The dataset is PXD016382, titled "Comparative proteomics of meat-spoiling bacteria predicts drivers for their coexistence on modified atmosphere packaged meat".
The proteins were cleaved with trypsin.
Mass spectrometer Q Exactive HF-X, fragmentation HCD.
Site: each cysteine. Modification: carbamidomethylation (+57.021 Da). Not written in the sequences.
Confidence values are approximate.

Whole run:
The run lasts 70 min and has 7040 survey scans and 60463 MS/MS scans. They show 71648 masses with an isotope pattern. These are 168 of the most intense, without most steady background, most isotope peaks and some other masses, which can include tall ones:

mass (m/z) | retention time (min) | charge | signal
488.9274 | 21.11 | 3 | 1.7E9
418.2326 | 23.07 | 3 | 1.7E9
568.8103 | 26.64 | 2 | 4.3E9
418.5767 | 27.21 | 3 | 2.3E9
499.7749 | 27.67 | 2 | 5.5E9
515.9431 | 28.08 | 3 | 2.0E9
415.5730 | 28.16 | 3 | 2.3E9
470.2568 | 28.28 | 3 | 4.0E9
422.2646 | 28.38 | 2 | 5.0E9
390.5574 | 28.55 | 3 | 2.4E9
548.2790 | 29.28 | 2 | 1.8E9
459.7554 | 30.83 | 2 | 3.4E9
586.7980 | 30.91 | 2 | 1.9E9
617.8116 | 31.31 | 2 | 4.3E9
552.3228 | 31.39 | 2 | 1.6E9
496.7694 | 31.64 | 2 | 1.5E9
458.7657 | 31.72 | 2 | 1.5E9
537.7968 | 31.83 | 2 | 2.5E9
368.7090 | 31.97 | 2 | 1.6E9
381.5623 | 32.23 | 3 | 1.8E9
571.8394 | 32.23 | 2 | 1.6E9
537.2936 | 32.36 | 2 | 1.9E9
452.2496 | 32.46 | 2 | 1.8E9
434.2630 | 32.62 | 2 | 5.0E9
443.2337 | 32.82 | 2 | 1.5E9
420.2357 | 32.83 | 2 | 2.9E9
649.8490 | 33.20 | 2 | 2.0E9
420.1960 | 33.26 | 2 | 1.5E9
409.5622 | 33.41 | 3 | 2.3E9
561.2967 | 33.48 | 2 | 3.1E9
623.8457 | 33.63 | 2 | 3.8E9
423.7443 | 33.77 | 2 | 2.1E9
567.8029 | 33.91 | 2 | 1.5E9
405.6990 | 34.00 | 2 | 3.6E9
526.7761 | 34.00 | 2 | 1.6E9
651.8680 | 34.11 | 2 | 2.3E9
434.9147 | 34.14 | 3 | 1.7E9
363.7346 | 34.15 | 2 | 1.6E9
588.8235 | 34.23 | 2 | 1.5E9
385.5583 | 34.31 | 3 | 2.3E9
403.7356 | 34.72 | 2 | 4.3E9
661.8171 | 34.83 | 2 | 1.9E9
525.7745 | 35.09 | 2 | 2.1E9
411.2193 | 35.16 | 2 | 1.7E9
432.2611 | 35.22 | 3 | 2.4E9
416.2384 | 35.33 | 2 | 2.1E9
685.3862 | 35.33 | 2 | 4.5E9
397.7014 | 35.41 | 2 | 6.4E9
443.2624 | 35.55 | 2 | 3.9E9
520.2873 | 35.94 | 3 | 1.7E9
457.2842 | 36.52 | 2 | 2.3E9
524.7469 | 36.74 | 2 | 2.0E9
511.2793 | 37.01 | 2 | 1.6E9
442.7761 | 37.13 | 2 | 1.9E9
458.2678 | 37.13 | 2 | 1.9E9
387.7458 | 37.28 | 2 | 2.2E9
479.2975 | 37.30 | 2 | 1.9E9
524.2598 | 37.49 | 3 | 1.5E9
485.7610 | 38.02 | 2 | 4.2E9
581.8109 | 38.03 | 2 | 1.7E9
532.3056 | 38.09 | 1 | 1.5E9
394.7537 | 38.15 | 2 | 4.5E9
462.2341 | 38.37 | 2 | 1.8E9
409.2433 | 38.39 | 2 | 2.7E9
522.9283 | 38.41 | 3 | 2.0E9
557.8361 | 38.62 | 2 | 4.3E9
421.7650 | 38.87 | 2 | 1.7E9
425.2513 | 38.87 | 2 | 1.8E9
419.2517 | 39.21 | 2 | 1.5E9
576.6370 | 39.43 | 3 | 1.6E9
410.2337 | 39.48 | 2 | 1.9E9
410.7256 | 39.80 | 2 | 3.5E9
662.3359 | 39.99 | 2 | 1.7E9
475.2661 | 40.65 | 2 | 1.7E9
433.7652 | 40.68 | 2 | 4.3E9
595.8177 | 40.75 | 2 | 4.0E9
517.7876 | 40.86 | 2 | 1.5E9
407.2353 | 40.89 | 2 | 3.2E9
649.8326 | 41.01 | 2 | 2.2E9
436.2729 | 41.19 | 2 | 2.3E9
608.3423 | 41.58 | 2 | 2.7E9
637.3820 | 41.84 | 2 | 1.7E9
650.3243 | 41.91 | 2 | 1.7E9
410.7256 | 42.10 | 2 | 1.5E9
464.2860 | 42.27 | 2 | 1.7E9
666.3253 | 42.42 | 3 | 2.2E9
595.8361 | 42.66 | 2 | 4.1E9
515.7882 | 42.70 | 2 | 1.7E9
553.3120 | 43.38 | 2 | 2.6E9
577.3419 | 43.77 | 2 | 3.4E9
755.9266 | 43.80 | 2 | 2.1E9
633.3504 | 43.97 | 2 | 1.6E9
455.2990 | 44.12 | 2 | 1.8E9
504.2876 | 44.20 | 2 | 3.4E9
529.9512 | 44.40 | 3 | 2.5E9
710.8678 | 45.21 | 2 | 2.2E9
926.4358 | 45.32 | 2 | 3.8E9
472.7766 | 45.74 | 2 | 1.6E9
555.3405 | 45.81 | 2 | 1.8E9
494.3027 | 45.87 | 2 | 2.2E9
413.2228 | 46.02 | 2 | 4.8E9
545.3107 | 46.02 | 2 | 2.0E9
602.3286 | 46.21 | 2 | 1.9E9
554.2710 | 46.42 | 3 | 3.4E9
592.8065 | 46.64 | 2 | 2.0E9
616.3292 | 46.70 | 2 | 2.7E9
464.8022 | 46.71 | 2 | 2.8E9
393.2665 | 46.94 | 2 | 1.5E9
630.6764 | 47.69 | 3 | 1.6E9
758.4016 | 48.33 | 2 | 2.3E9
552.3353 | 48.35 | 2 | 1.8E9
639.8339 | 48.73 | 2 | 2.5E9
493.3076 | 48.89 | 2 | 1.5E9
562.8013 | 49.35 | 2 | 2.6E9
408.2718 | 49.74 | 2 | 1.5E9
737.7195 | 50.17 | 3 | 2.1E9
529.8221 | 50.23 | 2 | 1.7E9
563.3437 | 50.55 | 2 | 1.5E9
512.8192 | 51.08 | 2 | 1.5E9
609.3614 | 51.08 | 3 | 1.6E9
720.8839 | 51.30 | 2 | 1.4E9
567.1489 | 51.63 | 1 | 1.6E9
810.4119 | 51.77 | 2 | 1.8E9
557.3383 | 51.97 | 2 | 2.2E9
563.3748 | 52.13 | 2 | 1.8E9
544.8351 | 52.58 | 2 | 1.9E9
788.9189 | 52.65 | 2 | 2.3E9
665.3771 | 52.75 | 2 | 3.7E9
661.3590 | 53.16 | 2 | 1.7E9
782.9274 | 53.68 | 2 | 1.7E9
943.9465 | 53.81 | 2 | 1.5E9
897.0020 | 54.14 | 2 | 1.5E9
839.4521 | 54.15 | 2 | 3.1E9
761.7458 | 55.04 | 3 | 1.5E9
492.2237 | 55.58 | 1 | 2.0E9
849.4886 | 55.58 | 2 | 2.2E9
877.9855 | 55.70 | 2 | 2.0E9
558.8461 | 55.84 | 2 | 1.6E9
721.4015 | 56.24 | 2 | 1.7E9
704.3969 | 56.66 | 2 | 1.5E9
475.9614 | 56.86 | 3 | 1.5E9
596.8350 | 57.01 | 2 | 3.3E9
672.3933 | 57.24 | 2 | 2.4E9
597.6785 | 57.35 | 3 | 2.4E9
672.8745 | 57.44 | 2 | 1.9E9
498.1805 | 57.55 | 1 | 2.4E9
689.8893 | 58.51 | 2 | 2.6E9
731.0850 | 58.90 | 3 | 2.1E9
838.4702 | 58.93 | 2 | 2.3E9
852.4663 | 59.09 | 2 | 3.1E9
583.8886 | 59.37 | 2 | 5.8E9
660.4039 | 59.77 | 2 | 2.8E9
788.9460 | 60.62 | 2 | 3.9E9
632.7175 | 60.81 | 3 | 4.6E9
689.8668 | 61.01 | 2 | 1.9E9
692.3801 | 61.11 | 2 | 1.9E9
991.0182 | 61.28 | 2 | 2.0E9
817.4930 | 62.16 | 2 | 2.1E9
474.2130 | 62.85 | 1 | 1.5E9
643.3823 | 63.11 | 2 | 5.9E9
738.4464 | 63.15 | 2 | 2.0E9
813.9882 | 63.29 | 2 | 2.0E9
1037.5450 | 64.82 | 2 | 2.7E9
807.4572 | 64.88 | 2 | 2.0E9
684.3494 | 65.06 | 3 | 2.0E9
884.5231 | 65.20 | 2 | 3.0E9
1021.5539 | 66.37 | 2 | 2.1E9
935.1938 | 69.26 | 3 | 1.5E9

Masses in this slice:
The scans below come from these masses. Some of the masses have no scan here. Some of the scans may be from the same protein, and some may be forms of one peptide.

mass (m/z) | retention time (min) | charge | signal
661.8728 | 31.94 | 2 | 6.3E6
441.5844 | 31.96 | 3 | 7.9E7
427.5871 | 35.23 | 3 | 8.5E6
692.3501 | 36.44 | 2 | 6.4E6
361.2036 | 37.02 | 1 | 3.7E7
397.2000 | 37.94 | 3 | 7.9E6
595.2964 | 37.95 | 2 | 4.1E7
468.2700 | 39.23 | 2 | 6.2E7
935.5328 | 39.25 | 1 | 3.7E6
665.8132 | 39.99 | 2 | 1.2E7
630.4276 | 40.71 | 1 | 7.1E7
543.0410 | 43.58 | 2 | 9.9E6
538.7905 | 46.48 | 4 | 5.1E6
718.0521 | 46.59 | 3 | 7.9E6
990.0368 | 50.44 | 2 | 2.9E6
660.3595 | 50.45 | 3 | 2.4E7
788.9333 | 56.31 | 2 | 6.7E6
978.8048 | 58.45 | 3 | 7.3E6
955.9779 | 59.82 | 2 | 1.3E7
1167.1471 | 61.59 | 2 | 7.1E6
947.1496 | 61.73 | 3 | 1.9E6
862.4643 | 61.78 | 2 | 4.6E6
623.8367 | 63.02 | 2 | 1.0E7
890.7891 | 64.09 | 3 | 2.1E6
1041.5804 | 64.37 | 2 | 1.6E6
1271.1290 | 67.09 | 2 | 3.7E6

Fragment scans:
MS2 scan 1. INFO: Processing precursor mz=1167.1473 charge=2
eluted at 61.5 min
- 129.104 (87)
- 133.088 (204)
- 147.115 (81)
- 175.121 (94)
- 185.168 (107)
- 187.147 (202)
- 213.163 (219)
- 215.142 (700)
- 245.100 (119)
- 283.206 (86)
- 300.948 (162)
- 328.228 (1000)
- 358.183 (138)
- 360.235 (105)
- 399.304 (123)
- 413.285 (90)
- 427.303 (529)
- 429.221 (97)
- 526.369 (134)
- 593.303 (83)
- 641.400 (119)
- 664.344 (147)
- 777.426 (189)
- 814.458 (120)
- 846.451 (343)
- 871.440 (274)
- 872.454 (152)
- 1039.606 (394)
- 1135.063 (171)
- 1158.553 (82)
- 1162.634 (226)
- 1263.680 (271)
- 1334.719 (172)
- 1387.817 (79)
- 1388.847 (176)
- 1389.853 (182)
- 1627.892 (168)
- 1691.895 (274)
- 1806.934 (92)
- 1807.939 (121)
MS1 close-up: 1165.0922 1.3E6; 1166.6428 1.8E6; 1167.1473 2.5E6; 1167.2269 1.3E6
Annotated peaks:
* 175.12 = y1
* 1039.61 = y9
* 213.16 = b2
* 360.24 = b3
* 185.17 = a2
Possible peptides:
  IVFLSSFGDNNVPVANELIQR isolated at M+1 - doubtful

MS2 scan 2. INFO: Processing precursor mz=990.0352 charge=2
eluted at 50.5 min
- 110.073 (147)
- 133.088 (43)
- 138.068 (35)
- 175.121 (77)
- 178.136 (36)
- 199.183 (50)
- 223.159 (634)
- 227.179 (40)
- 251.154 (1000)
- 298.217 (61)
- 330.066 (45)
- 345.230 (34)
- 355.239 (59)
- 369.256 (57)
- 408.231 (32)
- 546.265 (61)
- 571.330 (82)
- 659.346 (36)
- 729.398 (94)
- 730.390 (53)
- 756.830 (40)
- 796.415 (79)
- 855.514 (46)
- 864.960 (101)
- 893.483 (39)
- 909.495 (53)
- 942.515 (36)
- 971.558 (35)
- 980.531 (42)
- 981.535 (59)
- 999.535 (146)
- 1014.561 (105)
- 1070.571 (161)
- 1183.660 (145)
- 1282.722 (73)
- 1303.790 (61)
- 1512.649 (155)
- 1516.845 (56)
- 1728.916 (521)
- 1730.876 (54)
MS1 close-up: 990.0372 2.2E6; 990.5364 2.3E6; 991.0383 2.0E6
Annotated peaks:
* 175.12 = y1
* 345.23 = y3
* 571.33 = y5
* 729.40 = y7
* 942.52 = y9
* 999.54 = y10
* 1070.57 = y11
* 1183.66 = y12
* 1282.72 = y13
* 1516.85 = y15
* 1728.92 = y17
* 864.96 = y17²⁺
* 251.15 = b2
* 796.42 = b7
* 909.50 = b8
* 980.53 = b9
* 223.16 = a2
* 546.27 = int PDSFV
* 659.35 = int PDSFVI
* 110.07 = H immonium
Possible peptides:
  HLPDSFVIAGNVGTPEAVR - confident

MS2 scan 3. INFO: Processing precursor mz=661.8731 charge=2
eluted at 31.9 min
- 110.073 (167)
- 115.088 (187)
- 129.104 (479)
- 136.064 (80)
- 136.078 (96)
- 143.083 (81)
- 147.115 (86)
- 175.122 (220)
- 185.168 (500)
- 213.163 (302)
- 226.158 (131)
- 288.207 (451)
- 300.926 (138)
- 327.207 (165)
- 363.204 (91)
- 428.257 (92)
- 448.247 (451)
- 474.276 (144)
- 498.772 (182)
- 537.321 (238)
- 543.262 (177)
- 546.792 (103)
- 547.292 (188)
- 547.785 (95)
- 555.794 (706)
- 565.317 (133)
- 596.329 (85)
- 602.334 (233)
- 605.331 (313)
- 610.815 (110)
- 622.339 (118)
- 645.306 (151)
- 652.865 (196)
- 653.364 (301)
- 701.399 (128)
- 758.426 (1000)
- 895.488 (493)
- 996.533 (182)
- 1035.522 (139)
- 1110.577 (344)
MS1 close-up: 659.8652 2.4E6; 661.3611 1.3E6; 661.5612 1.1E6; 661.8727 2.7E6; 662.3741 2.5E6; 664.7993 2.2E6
Annotated peaks:
* 175.12 = y1
* 288.21 = y2
* 474.28 = y4
* 602.33 = y5
* 701.40 = y6
* 758.43 = y7
* 895.49 = y8
* 448.25 = y8²⁺
* 996.53 = y9
* 498.77 = y9²⁺
* 1110.58 = y10
* 555.79 = y10²⁺
* 605.33 = y11²⁺
* 213.16 = b2
* 327.21 = b3
* 428.26 = b4
* 565.32 = b5
* 622.34 = b6
* 546.79 = y10-H2O²⁺
* 596.33 = y11-H2O²⁺
* 185.17 = a2
* 537.32 = a5
* 652.87 = precursor-H2O²⁺
* 653.36 = precursor-NH3²⁺
* 110.07 = H immonium
Possible peptides:
  IVNTHGVQGELR - confident

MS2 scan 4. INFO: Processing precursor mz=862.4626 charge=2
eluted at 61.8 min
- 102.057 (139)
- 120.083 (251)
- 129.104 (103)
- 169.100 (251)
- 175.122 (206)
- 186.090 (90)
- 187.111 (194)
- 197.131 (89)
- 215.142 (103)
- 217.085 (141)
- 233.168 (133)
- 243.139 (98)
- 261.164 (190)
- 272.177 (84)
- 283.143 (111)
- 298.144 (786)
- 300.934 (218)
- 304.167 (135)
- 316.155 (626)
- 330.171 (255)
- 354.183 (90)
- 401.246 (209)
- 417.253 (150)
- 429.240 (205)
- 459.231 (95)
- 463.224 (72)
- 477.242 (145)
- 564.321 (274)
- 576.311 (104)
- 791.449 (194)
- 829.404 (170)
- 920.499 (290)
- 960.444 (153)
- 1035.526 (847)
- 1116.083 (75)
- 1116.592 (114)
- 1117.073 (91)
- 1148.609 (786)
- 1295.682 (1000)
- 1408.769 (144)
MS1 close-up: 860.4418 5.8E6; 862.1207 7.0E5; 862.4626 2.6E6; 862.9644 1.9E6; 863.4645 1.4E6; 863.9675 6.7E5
Annotated peaks:
* 175.12 = y1
* 304.17 = y2
* 417.25 = y3
* 564.32 = y4
* 791.45 = y6
* 920.50 = y7
* 1035.53 = y8
* 1148.61 = y9
* 1295.68 = y10
* 1408.77 = y11
* 187.11 = b2
* 316.16 = b3
* 429.24 = b4
* 576.31 = b5
* 169.10 = b2-H2O
* 298.14 = b3-H2O
* 401.25 = a4
* 215.14 = int EI-CO
* 217.09 = int SE
* 233.17 = int IF-CO
* 243.14 = int EI
* 261.16 = int IF
* 330.17 = int SEI
* 477.24 = int SEIF
* 102.06 = E immonium
* 120.08 = F immonium
Possible peptides:
  VSEIFLDENIFLER - confident

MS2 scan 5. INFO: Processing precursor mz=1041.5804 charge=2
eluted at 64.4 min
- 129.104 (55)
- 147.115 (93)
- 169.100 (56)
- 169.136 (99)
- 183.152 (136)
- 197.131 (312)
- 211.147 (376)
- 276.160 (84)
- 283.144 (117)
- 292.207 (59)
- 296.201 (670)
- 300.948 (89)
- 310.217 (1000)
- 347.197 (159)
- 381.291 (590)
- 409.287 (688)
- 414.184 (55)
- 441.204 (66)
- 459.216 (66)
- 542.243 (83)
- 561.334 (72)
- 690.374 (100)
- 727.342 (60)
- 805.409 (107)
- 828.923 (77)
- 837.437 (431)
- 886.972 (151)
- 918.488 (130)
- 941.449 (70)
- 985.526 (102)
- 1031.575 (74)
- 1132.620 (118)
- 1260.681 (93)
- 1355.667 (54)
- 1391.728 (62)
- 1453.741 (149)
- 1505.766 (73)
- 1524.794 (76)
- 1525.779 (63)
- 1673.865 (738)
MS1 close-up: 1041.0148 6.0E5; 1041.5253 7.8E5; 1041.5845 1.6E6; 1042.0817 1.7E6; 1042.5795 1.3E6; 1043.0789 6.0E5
Annotated peaks:
* 147.12 = y1
* 276.16 = y2
* 347.20 = y3
* 561.33 = y5
* 690.37 = y6
* 805.41 = y7
* 918.49 = y8
* 1031.58 = y9
* 1132.62 = y10
* 1260.68 = y11
* 1391.73 = y12
* 1505.77 = y13
* 1673.87 = y15
* 837.44 = y15²⁺
* 886.97 = y16²⁺
* 211.15 = b2
* 310.22 = b3
* 409.29 = b4
* 129.10 = y1-H2O
* 828.92 = y15-NH3²⁺
* 292.21 = b3-H2O
* 183.15 = a2
* 381.29 = a4
* 169.10 = int PA
* 169.14 = int PV-CO
* 197.13 = int PV
* 283.14 = int PAN
* 296.20 = int PVV
* 414.18 = int PANM
* 459.22 = int IDET
* 542.24 = int PANMQ
Possible peptides:
  LPVVPANMQTIIDETIAEK - confident

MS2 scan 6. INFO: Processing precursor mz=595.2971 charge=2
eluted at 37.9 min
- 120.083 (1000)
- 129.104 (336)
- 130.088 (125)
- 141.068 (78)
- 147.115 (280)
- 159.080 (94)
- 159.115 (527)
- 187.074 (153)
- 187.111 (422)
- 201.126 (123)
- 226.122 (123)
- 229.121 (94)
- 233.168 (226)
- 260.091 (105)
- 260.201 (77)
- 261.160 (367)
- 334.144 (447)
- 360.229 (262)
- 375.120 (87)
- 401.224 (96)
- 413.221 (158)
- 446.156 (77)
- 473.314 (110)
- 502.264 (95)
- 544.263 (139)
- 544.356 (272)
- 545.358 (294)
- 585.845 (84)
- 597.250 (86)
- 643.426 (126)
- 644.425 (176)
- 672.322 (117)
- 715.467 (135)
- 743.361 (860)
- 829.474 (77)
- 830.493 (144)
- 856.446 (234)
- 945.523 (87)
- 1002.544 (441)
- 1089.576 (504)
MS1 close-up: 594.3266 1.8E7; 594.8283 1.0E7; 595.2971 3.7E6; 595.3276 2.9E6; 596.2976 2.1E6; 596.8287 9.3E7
Annotated peaks:
* 147.12 = y1
* 413.22 = y3
* 544.26 = y4
* 672.32 = y5
* 743.36 = y6
* 856.45 = y7
* 502.26 = y8²⁺
* 187.07 = b2
* 334.14 = b3
* 129.10 = y1-H2O
* 130.09 = y1-NH3
* 159.08 = a2
* 120.08 = F immonium
Possible peptides:
  ADFIAQMHEK - confident
Apparently also in the isolation window: VSGDDAVAIVNK, 2+, precursor 594.33. Ions: b2 187.11, y2 261.16, y3 360.23, y4 473.31, y5 544.36, y6 643.43

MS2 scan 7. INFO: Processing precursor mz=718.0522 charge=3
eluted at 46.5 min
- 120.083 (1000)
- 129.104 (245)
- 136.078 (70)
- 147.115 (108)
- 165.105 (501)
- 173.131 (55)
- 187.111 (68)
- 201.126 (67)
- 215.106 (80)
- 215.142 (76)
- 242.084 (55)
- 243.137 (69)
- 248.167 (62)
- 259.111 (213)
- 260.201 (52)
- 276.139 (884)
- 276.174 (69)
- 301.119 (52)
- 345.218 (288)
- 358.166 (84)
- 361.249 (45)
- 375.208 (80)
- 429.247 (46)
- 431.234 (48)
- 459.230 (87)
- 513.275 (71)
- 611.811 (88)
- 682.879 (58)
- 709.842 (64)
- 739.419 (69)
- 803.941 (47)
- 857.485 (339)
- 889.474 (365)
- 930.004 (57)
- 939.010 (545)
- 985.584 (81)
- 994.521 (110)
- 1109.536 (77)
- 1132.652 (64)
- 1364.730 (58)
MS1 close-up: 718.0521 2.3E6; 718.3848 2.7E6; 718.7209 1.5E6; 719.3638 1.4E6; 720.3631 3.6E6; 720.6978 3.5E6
Annotated peaks:
* 147.12 = y1
* 248.17 = y2
* 345.22 = y3
* 857.49 = y8
* 429.25 = y8²⁺
* 985.58 = y9
* 1132.65 = y10
* 682.88 = y12²⁺
* 739.42 = y13²⁺
* 803.94 = y14²⁺
* 889.47 = y16²⁺
* 939.01 = y17²⁺
* 276.14 = b2
* 375.21 = b3
* 129.10 = y1-H2O
* 930.00 = y17-H2O²⁺
* 259.11 = b2-NH3
* 994.52 = b18-H2O²⁺
* 215.14 = int LT
* 243.14 = int EL
* 276.17 = int FK
* 301.12 = int GNE
* 513.28 = int PGETK
* 120.08 = F immonium
Possible peptides:
  FQVGNELTMFKPGETKPTK - confident

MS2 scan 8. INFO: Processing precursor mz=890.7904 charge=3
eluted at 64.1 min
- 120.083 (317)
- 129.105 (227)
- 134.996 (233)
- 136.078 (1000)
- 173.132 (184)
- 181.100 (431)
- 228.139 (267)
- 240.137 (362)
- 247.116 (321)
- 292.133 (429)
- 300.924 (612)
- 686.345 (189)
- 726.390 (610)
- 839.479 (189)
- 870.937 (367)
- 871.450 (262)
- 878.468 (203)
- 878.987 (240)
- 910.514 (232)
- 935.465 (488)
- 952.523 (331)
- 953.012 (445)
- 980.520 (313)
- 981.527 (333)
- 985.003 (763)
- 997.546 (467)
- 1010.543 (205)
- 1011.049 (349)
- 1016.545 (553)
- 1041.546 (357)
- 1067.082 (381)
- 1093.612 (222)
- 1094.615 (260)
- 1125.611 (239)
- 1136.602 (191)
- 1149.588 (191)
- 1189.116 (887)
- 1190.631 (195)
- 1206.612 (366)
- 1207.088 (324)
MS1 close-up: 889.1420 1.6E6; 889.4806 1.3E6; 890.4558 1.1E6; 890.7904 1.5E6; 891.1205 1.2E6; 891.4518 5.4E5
Annotated peaks:
* 726.39 = y7
* 839.48 = y8
* 910.51 = y9
* 997.55 = y10
* 1125.61 = y11
* 870.94 = y16²⁺
* 935.47 = y17²⁺
* 985.00 = y18²⁺
* 1041.55 = y19²⁺
* 1149.59 = y21²⁺
* 1206.61 = y22²⁺
* 871.45 = y24³⁺
* 129.11 = y1-H2O
* 980.52 = y10-NH3
* 240.14 = b3-H2O
* 228.14 = int LN
* 136.08 = Y immonium
* 981.53 = y10-NH3 iso1
Possible peptides:
  GSLNDTLVEMQQDLQSAISYSGGKK isolated at M+1 - fairly confident

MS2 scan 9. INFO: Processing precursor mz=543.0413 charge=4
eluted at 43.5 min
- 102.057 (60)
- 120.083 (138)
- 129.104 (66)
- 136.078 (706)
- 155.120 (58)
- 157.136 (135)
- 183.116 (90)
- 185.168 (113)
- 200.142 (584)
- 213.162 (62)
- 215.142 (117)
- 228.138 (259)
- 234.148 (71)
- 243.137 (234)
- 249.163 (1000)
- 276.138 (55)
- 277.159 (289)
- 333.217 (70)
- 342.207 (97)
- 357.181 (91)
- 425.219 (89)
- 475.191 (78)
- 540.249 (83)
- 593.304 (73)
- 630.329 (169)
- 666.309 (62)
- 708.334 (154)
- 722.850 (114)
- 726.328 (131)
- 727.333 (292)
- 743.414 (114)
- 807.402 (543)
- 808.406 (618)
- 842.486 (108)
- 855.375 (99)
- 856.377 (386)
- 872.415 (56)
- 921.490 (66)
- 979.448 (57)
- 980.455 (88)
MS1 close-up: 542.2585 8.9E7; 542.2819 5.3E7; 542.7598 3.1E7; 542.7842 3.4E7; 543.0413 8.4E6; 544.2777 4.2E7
Annotated peaks: no ion series assigned
Possible peptides: unassigned

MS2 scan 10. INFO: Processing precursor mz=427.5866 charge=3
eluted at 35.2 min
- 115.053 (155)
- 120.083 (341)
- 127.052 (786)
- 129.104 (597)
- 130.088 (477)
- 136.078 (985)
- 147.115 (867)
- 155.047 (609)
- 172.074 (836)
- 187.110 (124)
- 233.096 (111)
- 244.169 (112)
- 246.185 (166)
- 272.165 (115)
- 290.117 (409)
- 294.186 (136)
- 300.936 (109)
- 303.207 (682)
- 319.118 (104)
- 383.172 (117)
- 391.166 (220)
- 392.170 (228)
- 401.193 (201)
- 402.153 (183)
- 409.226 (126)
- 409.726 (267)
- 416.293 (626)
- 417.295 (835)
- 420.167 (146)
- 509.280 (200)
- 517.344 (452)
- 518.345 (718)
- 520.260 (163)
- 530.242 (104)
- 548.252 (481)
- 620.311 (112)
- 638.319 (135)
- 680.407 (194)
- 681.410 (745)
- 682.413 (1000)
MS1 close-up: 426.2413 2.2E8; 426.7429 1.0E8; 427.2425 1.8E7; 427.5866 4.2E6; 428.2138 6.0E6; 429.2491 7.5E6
Annotated peaks: no ion series assigned
Possible peptides: unidentified

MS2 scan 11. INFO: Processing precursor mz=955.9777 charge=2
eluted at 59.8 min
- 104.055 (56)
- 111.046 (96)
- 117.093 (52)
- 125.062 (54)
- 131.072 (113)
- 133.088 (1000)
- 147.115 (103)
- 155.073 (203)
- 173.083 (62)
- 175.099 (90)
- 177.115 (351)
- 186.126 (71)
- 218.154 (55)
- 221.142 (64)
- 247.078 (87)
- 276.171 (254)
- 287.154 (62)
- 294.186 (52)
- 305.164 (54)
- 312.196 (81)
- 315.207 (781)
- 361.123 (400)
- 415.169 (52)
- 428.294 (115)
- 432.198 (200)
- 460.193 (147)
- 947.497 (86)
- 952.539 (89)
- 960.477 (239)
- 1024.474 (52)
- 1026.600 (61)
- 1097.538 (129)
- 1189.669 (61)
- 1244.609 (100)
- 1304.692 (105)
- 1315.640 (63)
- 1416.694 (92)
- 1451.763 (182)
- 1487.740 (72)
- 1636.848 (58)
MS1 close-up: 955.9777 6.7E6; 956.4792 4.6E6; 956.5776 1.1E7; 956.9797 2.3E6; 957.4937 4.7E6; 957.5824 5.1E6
Annotated peaks:
* 147.12 = y1
* 218.15 = y2
* 315.21 = y3
* 428.29 = y4
* 1026.60 = y9
* 1189.67 = y10
* 1304.69 = y11
* 1451.76 = y12
* 247.08 = b2
* 361.12 = b3
* 460.19 = b4
* 432.20 = a4
* 104.06 = M immonium
Possible peptides:
  MDNVFDYEDIQLIPAK - confident

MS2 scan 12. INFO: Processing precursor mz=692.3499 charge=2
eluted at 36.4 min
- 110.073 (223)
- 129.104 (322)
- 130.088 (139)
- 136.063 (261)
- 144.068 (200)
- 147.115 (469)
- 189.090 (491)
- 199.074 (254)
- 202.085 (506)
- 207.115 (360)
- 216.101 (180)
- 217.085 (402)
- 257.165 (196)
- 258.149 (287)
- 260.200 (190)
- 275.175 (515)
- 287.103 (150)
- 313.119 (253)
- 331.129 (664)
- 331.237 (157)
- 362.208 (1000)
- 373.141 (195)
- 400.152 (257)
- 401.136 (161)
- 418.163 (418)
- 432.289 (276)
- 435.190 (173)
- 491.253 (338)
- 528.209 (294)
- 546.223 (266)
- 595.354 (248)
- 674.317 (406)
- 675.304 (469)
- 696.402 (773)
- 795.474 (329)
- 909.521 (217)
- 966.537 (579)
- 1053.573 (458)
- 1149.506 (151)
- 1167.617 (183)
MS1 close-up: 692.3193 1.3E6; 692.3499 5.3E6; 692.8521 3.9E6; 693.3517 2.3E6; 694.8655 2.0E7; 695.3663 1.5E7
Annotated peaks:
* 147.12 = y1
* 260.20 = y2
* 331.24 = y3
* 432.29 = y4
* 595.35 = y5
* 696.40 = y6
* 795.47 = y7
* 909.52 = y8
* 966.54 = y9
* 1053.57 = y10
* 1167.62 = y11
* 217.09 = b2
* 331.13 = b3
* 418.16 = b4
* 129.10 = y1-H2O
* 130.09 = y1-NH3
* 199.07 = b2-H2O
* 313.12 = b3-H2O
* 400.15 = b4-H2O
* 401.14 = b4-NH3
* 189.09 = a2
* 202.09 = int NS
* 216.10 = int TN
Possible peptides:
  DTNSGNVTYTAIK - confident

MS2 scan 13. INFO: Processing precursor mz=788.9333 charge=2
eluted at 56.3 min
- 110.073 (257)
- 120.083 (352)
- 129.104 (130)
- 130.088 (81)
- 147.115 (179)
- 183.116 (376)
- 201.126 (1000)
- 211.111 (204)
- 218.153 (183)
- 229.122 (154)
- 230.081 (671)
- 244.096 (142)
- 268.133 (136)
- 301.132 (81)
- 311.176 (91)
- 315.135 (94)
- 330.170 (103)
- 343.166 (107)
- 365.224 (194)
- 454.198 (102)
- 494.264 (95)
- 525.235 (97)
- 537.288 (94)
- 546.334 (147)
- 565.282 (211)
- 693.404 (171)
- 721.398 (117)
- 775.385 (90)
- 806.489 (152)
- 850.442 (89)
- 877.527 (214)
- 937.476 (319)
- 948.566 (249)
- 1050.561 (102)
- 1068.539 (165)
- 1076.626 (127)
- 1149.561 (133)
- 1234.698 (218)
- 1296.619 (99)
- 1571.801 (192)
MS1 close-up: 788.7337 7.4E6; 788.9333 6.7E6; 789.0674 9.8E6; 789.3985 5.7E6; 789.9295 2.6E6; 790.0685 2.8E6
Annotated peaks:
* 147.12 = y1
* 218.15 = y2
* 546.33 = y5
* 693.40 = y6
* 806.49 = y7
* 877.53 = y8
* 948.57 = y9
* 1076.63 = y10
* 1234.70 = y12
* 230.08 = b2
* 343.17 = b3
* 129.10 = y1-H2O
* 130.09 = y1-NH3
* 201.13 = y2-NH3
* 120.08 = F immonium
Possible peptides:
  DNLGTQAALFSQLAK - confident

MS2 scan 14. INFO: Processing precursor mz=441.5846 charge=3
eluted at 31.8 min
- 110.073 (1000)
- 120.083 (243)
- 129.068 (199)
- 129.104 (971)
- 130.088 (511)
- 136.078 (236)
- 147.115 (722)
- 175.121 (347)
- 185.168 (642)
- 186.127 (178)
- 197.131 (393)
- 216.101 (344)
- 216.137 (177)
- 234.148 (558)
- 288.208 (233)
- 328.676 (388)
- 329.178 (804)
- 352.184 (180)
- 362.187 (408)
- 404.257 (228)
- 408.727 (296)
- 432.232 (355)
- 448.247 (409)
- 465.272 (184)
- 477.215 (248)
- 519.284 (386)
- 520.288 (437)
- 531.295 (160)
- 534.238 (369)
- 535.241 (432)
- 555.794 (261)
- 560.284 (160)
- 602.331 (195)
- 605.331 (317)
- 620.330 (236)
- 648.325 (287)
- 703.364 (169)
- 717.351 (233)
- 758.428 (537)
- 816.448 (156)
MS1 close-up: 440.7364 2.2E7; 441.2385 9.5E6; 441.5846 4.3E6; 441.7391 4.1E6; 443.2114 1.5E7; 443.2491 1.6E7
The same neutral mass as scan 3, in a different charge state and at about the same time. The peaks in common include that scan's y1, y2, y5, y7, y8²⁺, y10²⁺ and y11²⁺.
Annotated peaks:
* 175.12 = y1
* 288.21 = y2
* 602.33 = y5
* 758.43 = y7
* 448.25 = y8²⁺
* 555.79 = y10²⁺
* 605.33 = y11²⁺
* 185.17 = a2
* 110.07 = H immonium
Possible peptides:
  IVNTHGVQGELR - confident

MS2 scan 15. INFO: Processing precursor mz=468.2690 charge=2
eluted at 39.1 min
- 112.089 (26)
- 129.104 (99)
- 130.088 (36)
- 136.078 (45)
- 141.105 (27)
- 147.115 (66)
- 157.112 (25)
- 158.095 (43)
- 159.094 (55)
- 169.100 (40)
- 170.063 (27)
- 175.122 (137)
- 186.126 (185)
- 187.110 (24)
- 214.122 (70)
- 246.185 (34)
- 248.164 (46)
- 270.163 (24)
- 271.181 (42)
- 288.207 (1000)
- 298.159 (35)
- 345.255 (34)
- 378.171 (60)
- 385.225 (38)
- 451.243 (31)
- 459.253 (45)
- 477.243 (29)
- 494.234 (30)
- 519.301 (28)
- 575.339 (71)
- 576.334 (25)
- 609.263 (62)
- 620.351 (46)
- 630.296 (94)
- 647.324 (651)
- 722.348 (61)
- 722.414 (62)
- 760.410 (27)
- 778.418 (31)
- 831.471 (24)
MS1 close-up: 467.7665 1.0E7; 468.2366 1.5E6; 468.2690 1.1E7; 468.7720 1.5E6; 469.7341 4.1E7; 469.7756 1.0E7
Annotated peaks:
* 147.12 = y1
* 246.19 = y2
* 345.26 = y3
* 722.41 = y6
* 214.12 = b2
* 129.10 = y1-H2O
* 130.09 = y1-NH3
* 186.13 = a2
* 136.08 = Y immonium
Possible peptides:
  NVDYVVVK - fairly confident
  RVEFDLR isolated at M+1 - doubtful

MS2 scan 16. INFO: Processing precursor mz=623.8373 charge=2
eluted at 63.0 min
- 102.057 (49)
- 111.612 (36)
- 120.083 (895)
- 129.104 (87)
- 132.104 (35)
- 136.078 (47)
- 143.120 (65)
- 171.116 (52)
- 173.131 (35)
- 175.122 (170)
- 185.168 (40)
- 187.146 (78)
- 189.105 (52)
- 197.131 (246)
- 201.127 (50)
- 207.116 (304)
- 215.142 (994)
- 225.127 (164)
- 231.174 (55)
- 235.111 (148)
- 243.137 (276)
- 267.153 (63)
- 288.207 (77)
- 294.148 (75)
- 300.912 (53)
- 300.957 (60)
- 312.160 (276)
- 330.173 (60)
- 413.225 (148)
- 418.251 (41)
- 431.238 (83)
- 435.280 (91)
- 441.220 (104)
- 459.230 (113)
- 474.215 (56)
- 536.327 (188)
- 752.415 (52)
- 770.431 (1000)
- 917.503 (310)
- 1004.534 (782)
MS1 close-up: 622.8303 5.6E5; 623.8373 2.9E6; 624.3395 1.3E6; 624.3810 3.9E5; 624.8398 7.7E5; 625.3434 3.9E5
Annotated peaks:
* 175.12 = y1
* 288.21 = y2
* 435.28 = y3
* 536.33 = y4
* 770.43 = y6
* 917.50 = y7
* 1004.53 = y8
* 243.14 = b2
* 330.17 = b3
* 418.25 = y3-NH3
* 752.42 = y6-H2O
* 225.13 = b2-H2O
* 312.16 = b3-H2O
* 459.23 = b4-H2O
* 102.06 = a1
* 215.14 = a2
* 173.13 = int LS-CO
* 201.13 = int LS
* 207.12 = int SF-CO
* 235.11 = int SF
* 120.08 = F immonium
Possible peptides:
  ELSFFSTFIR - confident

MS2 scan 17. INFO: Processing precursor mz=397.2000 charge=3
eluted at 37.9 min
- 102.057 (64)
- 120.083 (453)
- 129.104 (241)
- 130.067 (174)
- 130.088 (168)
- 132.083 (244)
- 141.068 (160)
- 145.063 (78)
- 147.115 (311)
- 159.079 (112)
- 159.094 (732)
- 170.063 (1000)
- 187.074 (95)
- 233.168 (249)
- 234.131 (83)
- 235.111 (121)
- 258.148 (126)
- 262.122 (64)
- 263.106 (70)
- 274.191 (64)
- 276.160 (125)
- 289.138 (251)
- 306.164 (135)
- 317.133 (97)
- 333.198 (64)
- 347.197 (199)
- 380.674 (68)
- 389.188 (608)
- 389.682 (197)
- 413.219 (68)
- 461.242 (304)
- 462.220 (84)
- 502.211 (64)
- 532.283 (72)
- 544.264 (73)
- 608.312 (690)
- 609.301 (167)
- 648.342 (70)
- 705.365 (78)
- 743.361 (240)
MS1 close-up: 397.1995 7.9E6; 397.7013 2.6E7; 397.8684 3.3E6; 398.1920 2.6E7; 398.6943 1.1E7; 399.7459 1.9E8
Same neutral mass as scan 6, at another charge and at about the same time. Recurring here: scan 6's b2, y1, y3, y4 and y6.
Annotated peaks:
* 147.12 = y1
* 276.16 = y2
* 413.22 = y3
* 544.26 = y4
* 743.36 = y6
* 187.07 = b2
* 129.10 = y1-H2O
* 130.09 = y1-NH3
* 258.15 = y2-H2O
* 159.08 = a2
* 102.06 = E immonium
* 120.08 = F immonium
Possible peptides:
  ADFIAQMHEK - confident

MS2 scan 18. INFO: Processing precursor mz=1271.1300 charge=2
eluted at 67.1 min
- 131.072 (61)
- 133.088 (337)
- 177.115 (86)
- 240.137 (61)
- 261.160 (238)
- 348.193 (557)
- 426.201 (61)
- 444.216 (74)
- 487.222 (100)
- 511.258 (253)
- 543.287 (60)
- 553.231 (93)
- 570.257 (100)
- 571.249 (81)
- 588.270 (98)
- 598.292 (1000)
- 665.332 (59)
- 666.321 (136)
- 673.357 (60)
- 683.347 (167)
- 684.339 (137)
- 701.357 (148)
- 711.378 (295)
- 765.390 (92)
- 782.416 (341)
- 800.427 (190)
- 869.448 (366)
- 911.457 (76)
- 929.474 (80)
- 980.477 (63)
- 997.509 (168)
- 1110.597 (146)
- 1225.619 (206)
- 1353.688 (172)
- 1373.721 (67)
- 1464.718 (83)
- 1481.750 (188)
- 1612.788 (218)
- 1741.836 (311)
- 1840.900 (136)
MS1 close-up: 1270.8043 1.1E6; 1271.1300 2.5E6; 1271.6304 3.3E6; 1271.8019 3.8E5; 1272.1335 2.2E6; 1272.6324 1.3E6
Annotated peaks:
* 261.16 = y3
* 348.19 = y4
* 511.26 = y5
* 598.29 = y6
* 711.38 = y7
* 782.42 = y8
* 869.45 = y9
* 997.51 = y10
* 1110.60 = y11
* 1225.62 = y12
* 1353.69 = y13
* 1481.75 = y14
* 1612.79 = y15
* 1741.84 = y16
* 1840.90 = y17
* 487.22 = b5
* 588.27 = b6
* 701.36 = b7
* 800.43 = b8
* 929.47 = b9
* 765.39 = y8-NH3
* 980.48 = y10-NH3
* 1464.72 = y14-NH3
* 240.14 = b3-H2O
* 570.26 = b6-H2O
* 571.25 = b6-NH3
* 683.35 = b7-H2O
* 911.46 = b9-H2O
* 673.36 = a7
* 444.22 = int LNDT
Possible peptides:
  GSLNDTLVEMQQDLQSAISYSGGK - confident

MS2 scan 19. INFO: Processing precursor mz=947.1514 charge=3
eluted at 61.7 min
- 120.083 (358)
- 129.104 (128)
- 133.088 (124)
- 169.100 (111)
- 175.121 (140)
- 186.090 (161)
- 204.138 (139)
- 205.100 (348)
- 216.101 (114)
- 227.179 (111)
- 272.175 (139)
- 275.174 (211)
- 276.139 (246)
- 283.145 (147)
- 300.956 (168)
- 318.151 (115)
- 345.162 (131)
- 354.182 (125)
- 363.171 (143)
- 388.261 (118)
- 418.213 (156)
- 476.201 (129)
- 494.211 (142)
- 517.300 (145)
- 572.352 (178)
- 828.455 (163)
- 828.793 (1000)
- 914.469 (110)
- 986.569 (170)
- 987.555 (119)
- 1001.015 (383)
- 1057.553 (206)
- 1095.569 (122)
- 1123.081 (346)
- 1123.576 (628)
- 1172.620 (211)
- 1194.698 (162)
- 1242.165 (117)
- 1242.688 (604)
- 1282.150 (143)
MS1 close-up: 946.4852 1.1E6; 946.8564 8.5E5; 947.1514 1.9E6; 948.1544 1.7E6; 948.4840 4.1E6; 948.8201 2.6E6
Annotated peaks:
* 204.14 = y2
* 275.17 = y3
* 388.26 = y4
* 517.30 = y5
* 986.57 = y10
* 1001.02 = y20²⁺
* 1057.55 = y21²⁺
* 1123.08 = y22²⁺
* 1172.62 = y23²⁺
* 205.10 = b2
* 276.14 = b3
* 363.17 = b4
* 494.21 = b5
* 1282.15 = b25²⁺
* 129.10 = y1-H2O
* 345.16 = b4-H2O
* 476.20 = b5-H2O
* 216.10 = int GAS
* 318.15 = int SMV
* 120.08 = F immonium
* 1123.58 = y22²⁺ iso1
Possible peptides:
  FGASMVMIGSLFAGHEESPGTTIEIAGK isolated at M+2 - fairly confident

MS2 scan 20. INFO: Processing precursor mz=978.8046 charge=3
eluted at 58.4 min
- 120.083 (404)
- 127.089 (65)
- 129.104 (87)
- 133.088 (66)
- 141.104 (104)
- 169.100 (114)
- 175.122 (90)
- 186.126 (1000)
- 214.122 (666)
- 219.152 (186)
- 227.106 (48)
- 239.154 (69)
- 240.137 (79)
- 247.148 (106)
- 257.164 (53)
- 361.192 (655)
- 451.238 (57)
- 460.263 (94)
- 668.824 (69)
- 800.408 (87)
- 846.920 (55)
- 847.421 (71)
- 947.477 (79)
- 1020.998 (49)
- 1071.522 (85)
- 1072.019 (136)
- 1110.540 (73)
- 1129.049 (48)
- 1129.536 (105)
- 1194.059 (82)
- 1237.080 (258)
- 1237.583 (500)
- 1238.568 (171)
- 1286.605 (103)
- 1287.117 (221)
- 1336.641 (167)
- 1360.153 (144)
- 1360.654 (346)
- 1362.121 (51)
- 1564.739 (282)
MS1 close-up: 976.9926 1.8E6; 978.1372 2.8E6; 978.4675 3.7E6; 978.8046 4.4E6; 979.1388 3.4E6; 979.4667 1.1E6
Annotated peaks:
* 175.12 = y1
* 847.42 = y13²⁺
* 1072.02 = y17²⁺
* 1129.54 = y18²⁺
* 1194.06 = y19²⁺
* 1237.58 = y20²⁺
* 1287.12 = y21²⁺
* 1360.65 = y22²⁺
* 120.08 = F immonium
Possible peptides:
  DVFVSEDTGYQKPMKEYFDYVFAR - fairly confident

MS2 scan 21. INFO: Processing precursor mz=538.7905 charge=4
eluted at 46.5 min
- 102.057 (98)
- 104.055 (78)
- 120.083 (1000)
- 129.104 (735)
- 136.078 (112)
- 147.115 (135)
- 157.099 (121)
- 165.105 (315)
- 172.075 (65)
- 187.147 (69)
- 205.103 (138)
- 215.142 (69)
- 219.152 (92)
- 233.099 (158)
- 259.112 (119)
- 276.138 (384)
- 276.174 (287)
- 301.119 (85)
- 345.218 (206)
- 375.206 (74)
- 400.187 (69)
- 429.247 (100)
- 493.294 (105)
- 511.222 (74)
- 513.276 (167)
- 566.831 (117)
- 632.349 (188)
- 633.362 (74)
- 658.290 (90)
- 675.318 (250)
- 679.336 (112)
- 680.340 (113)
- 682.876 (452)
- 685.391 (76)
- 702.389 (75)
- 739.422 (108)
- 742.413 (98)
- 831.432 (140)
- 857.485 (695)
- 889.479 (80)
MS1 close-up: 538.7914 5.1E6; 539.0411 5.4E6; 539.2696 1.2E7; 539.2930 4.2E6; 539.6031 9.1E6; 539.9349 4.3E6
The same neutral mass as scan 7, at another charge and at about the same time. The peaks in common include that scan's b3, y1, y3, y8, y8²⁺, y12²⁺, y13²⁺ and y16²⁺.
Annotated peaks:
* 147.12 = y1
* 345.22 = y3
* 857.49 = y8
* 429.25 = y8²⁺
* 493.29 = y9²⁺
* 566.83 = y10²⁺
* 632.35 = y11²⁺
* 682.88 = y12²⁺
* 739.42 = y13²⁺
* 889.48 = y16²⁺
* 276.14 = b2
* 375.21 = b3
* 675.32 = b6
* 129.10 = y1-H2O
* 685.39 = y6-H2O
* 742.41 = y7-H2O
* 259.11 = b2-NH3
* 658.29 = b6-NH3
* 157.10 = int VG
* 172.08 = int GN
* 187.15 = int LT-CO
* 205.10 = int TM-CO
* 215.14 = int LT
* 233.10 = int TM
* 276.17 = int FK
* 301.12 = int GNE
* 400.19 = int VGNE
* 513.28 = int PGETK
* 102.06 = E immonium
* 104.06 = M immonium
* 120.08 = F immonium
Possible peptides:
  FQVGNELTMFKPGETKPTK - confident

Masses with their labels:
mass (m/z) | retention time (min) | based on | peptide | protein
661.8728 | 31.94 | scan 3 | IVNTHGVQGELR | rimM
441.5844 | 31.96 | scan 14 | IVNTHGVQGELR | rimM
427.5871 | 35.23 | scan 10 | unassigned | -
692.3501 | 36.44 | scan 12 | DTNSGNVTYTAIK | Copper ABC transporter permease (A0A1D2LZ09)
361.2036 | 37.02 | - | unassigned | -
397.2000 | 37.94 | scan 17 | ADFIAQMHEK | guaC
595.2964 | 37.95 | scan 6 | ADFIAQMHEK | guaC
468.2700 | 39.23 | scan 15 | NVDYVVVK | guaC
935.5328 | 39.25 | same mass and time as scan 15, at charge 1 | NVDYVVVK | guaC
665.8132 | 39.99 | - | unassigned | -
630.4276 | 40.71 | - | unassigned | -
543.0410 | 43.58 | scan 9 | unassigned | -
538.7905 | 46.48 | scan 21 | FQVGNELTMFKPGETKPTK | rimM
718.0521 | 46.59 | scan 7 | FQVGNELTMFKPGETKPTK | rimM
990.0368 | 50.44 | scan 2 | HLPDSFVIAGNVGTPEAVR | guaC
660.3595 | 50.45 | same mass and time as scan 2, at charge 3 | HLPDSFVIAGNVGTPEAVR | guaC
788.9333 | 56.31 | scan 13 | DNLGTQAALFSQLAK | Copper ABC transporter permease (A0A1D2LZ09)
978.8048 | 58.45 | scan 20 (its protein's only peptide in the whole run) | DVFVSEDTGYQKPMKEYFDYVFAR | YjjG family noncanonical pyrimidine nucleotidase (A0AAW9JPT9) (rests on one peptide)
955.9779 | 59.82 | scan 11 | MDNVFDYEDIQLIPAK | guaC
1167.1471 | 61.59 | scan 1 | IVFLSSFGDNNVPVANELIQR isolated at M+1 (only a guess) | CDP-glycerol--glycerophosphate glycerophosphotransferase (A0A1D2LZD3), if the peptide is right
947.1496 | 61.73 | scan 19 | FGASMVMIGSLFAGHEESPGTTIEIAGK isolated at M+2 | guaC
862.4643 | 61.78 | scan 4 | VSEIFLDENIFLER | Uncharacterized protein (A0A291KI06)
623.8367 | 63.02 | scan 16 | ELSFFSTFIR | Uncharacterized protein (A0A291KI06)
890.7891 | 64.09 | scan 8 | GSLNDTLVEMQQDLQSAISYSGGKK isolated at M+1 | guaC
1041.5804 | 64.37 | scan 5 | LPVVPANMQTIIDETIAEK | guaC
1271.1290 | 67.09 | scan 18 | GSLNDTLVEMQQDLQSAISYSGGK | guaC

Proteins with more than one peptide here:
- Scans 2, 5, 6, 8, 11, 15, 17, 18 and 19: 8 peptides of GMP reductase (guaC, A0A1D2KGK5). These scans cover residues 1-16, 38-56, 75-84, 137-155, 222-249, 280-304 and 310-317 of its 324 residues.
- Scans 3, 7, 14 and 21: 2 peptides of Ribosome maturation factor RimM (rimM, A0A1D2JXD1). These scans cover residues 10-21 and 33-51 of its 172 residues.
- Scans 4 and 16: 2 peptides of Uncharacterized protein (CNY62_09890, A0A291KI06). These scans cover residues 8-21 and 242-251 of its 390 residues.
- Scans 12 and 13: 2 peptides of Copper ABC transporter permease (CNY62_04030, A0A1D2LZ09). These scans cover residues 615-629 and 653-665 of its 870 residues.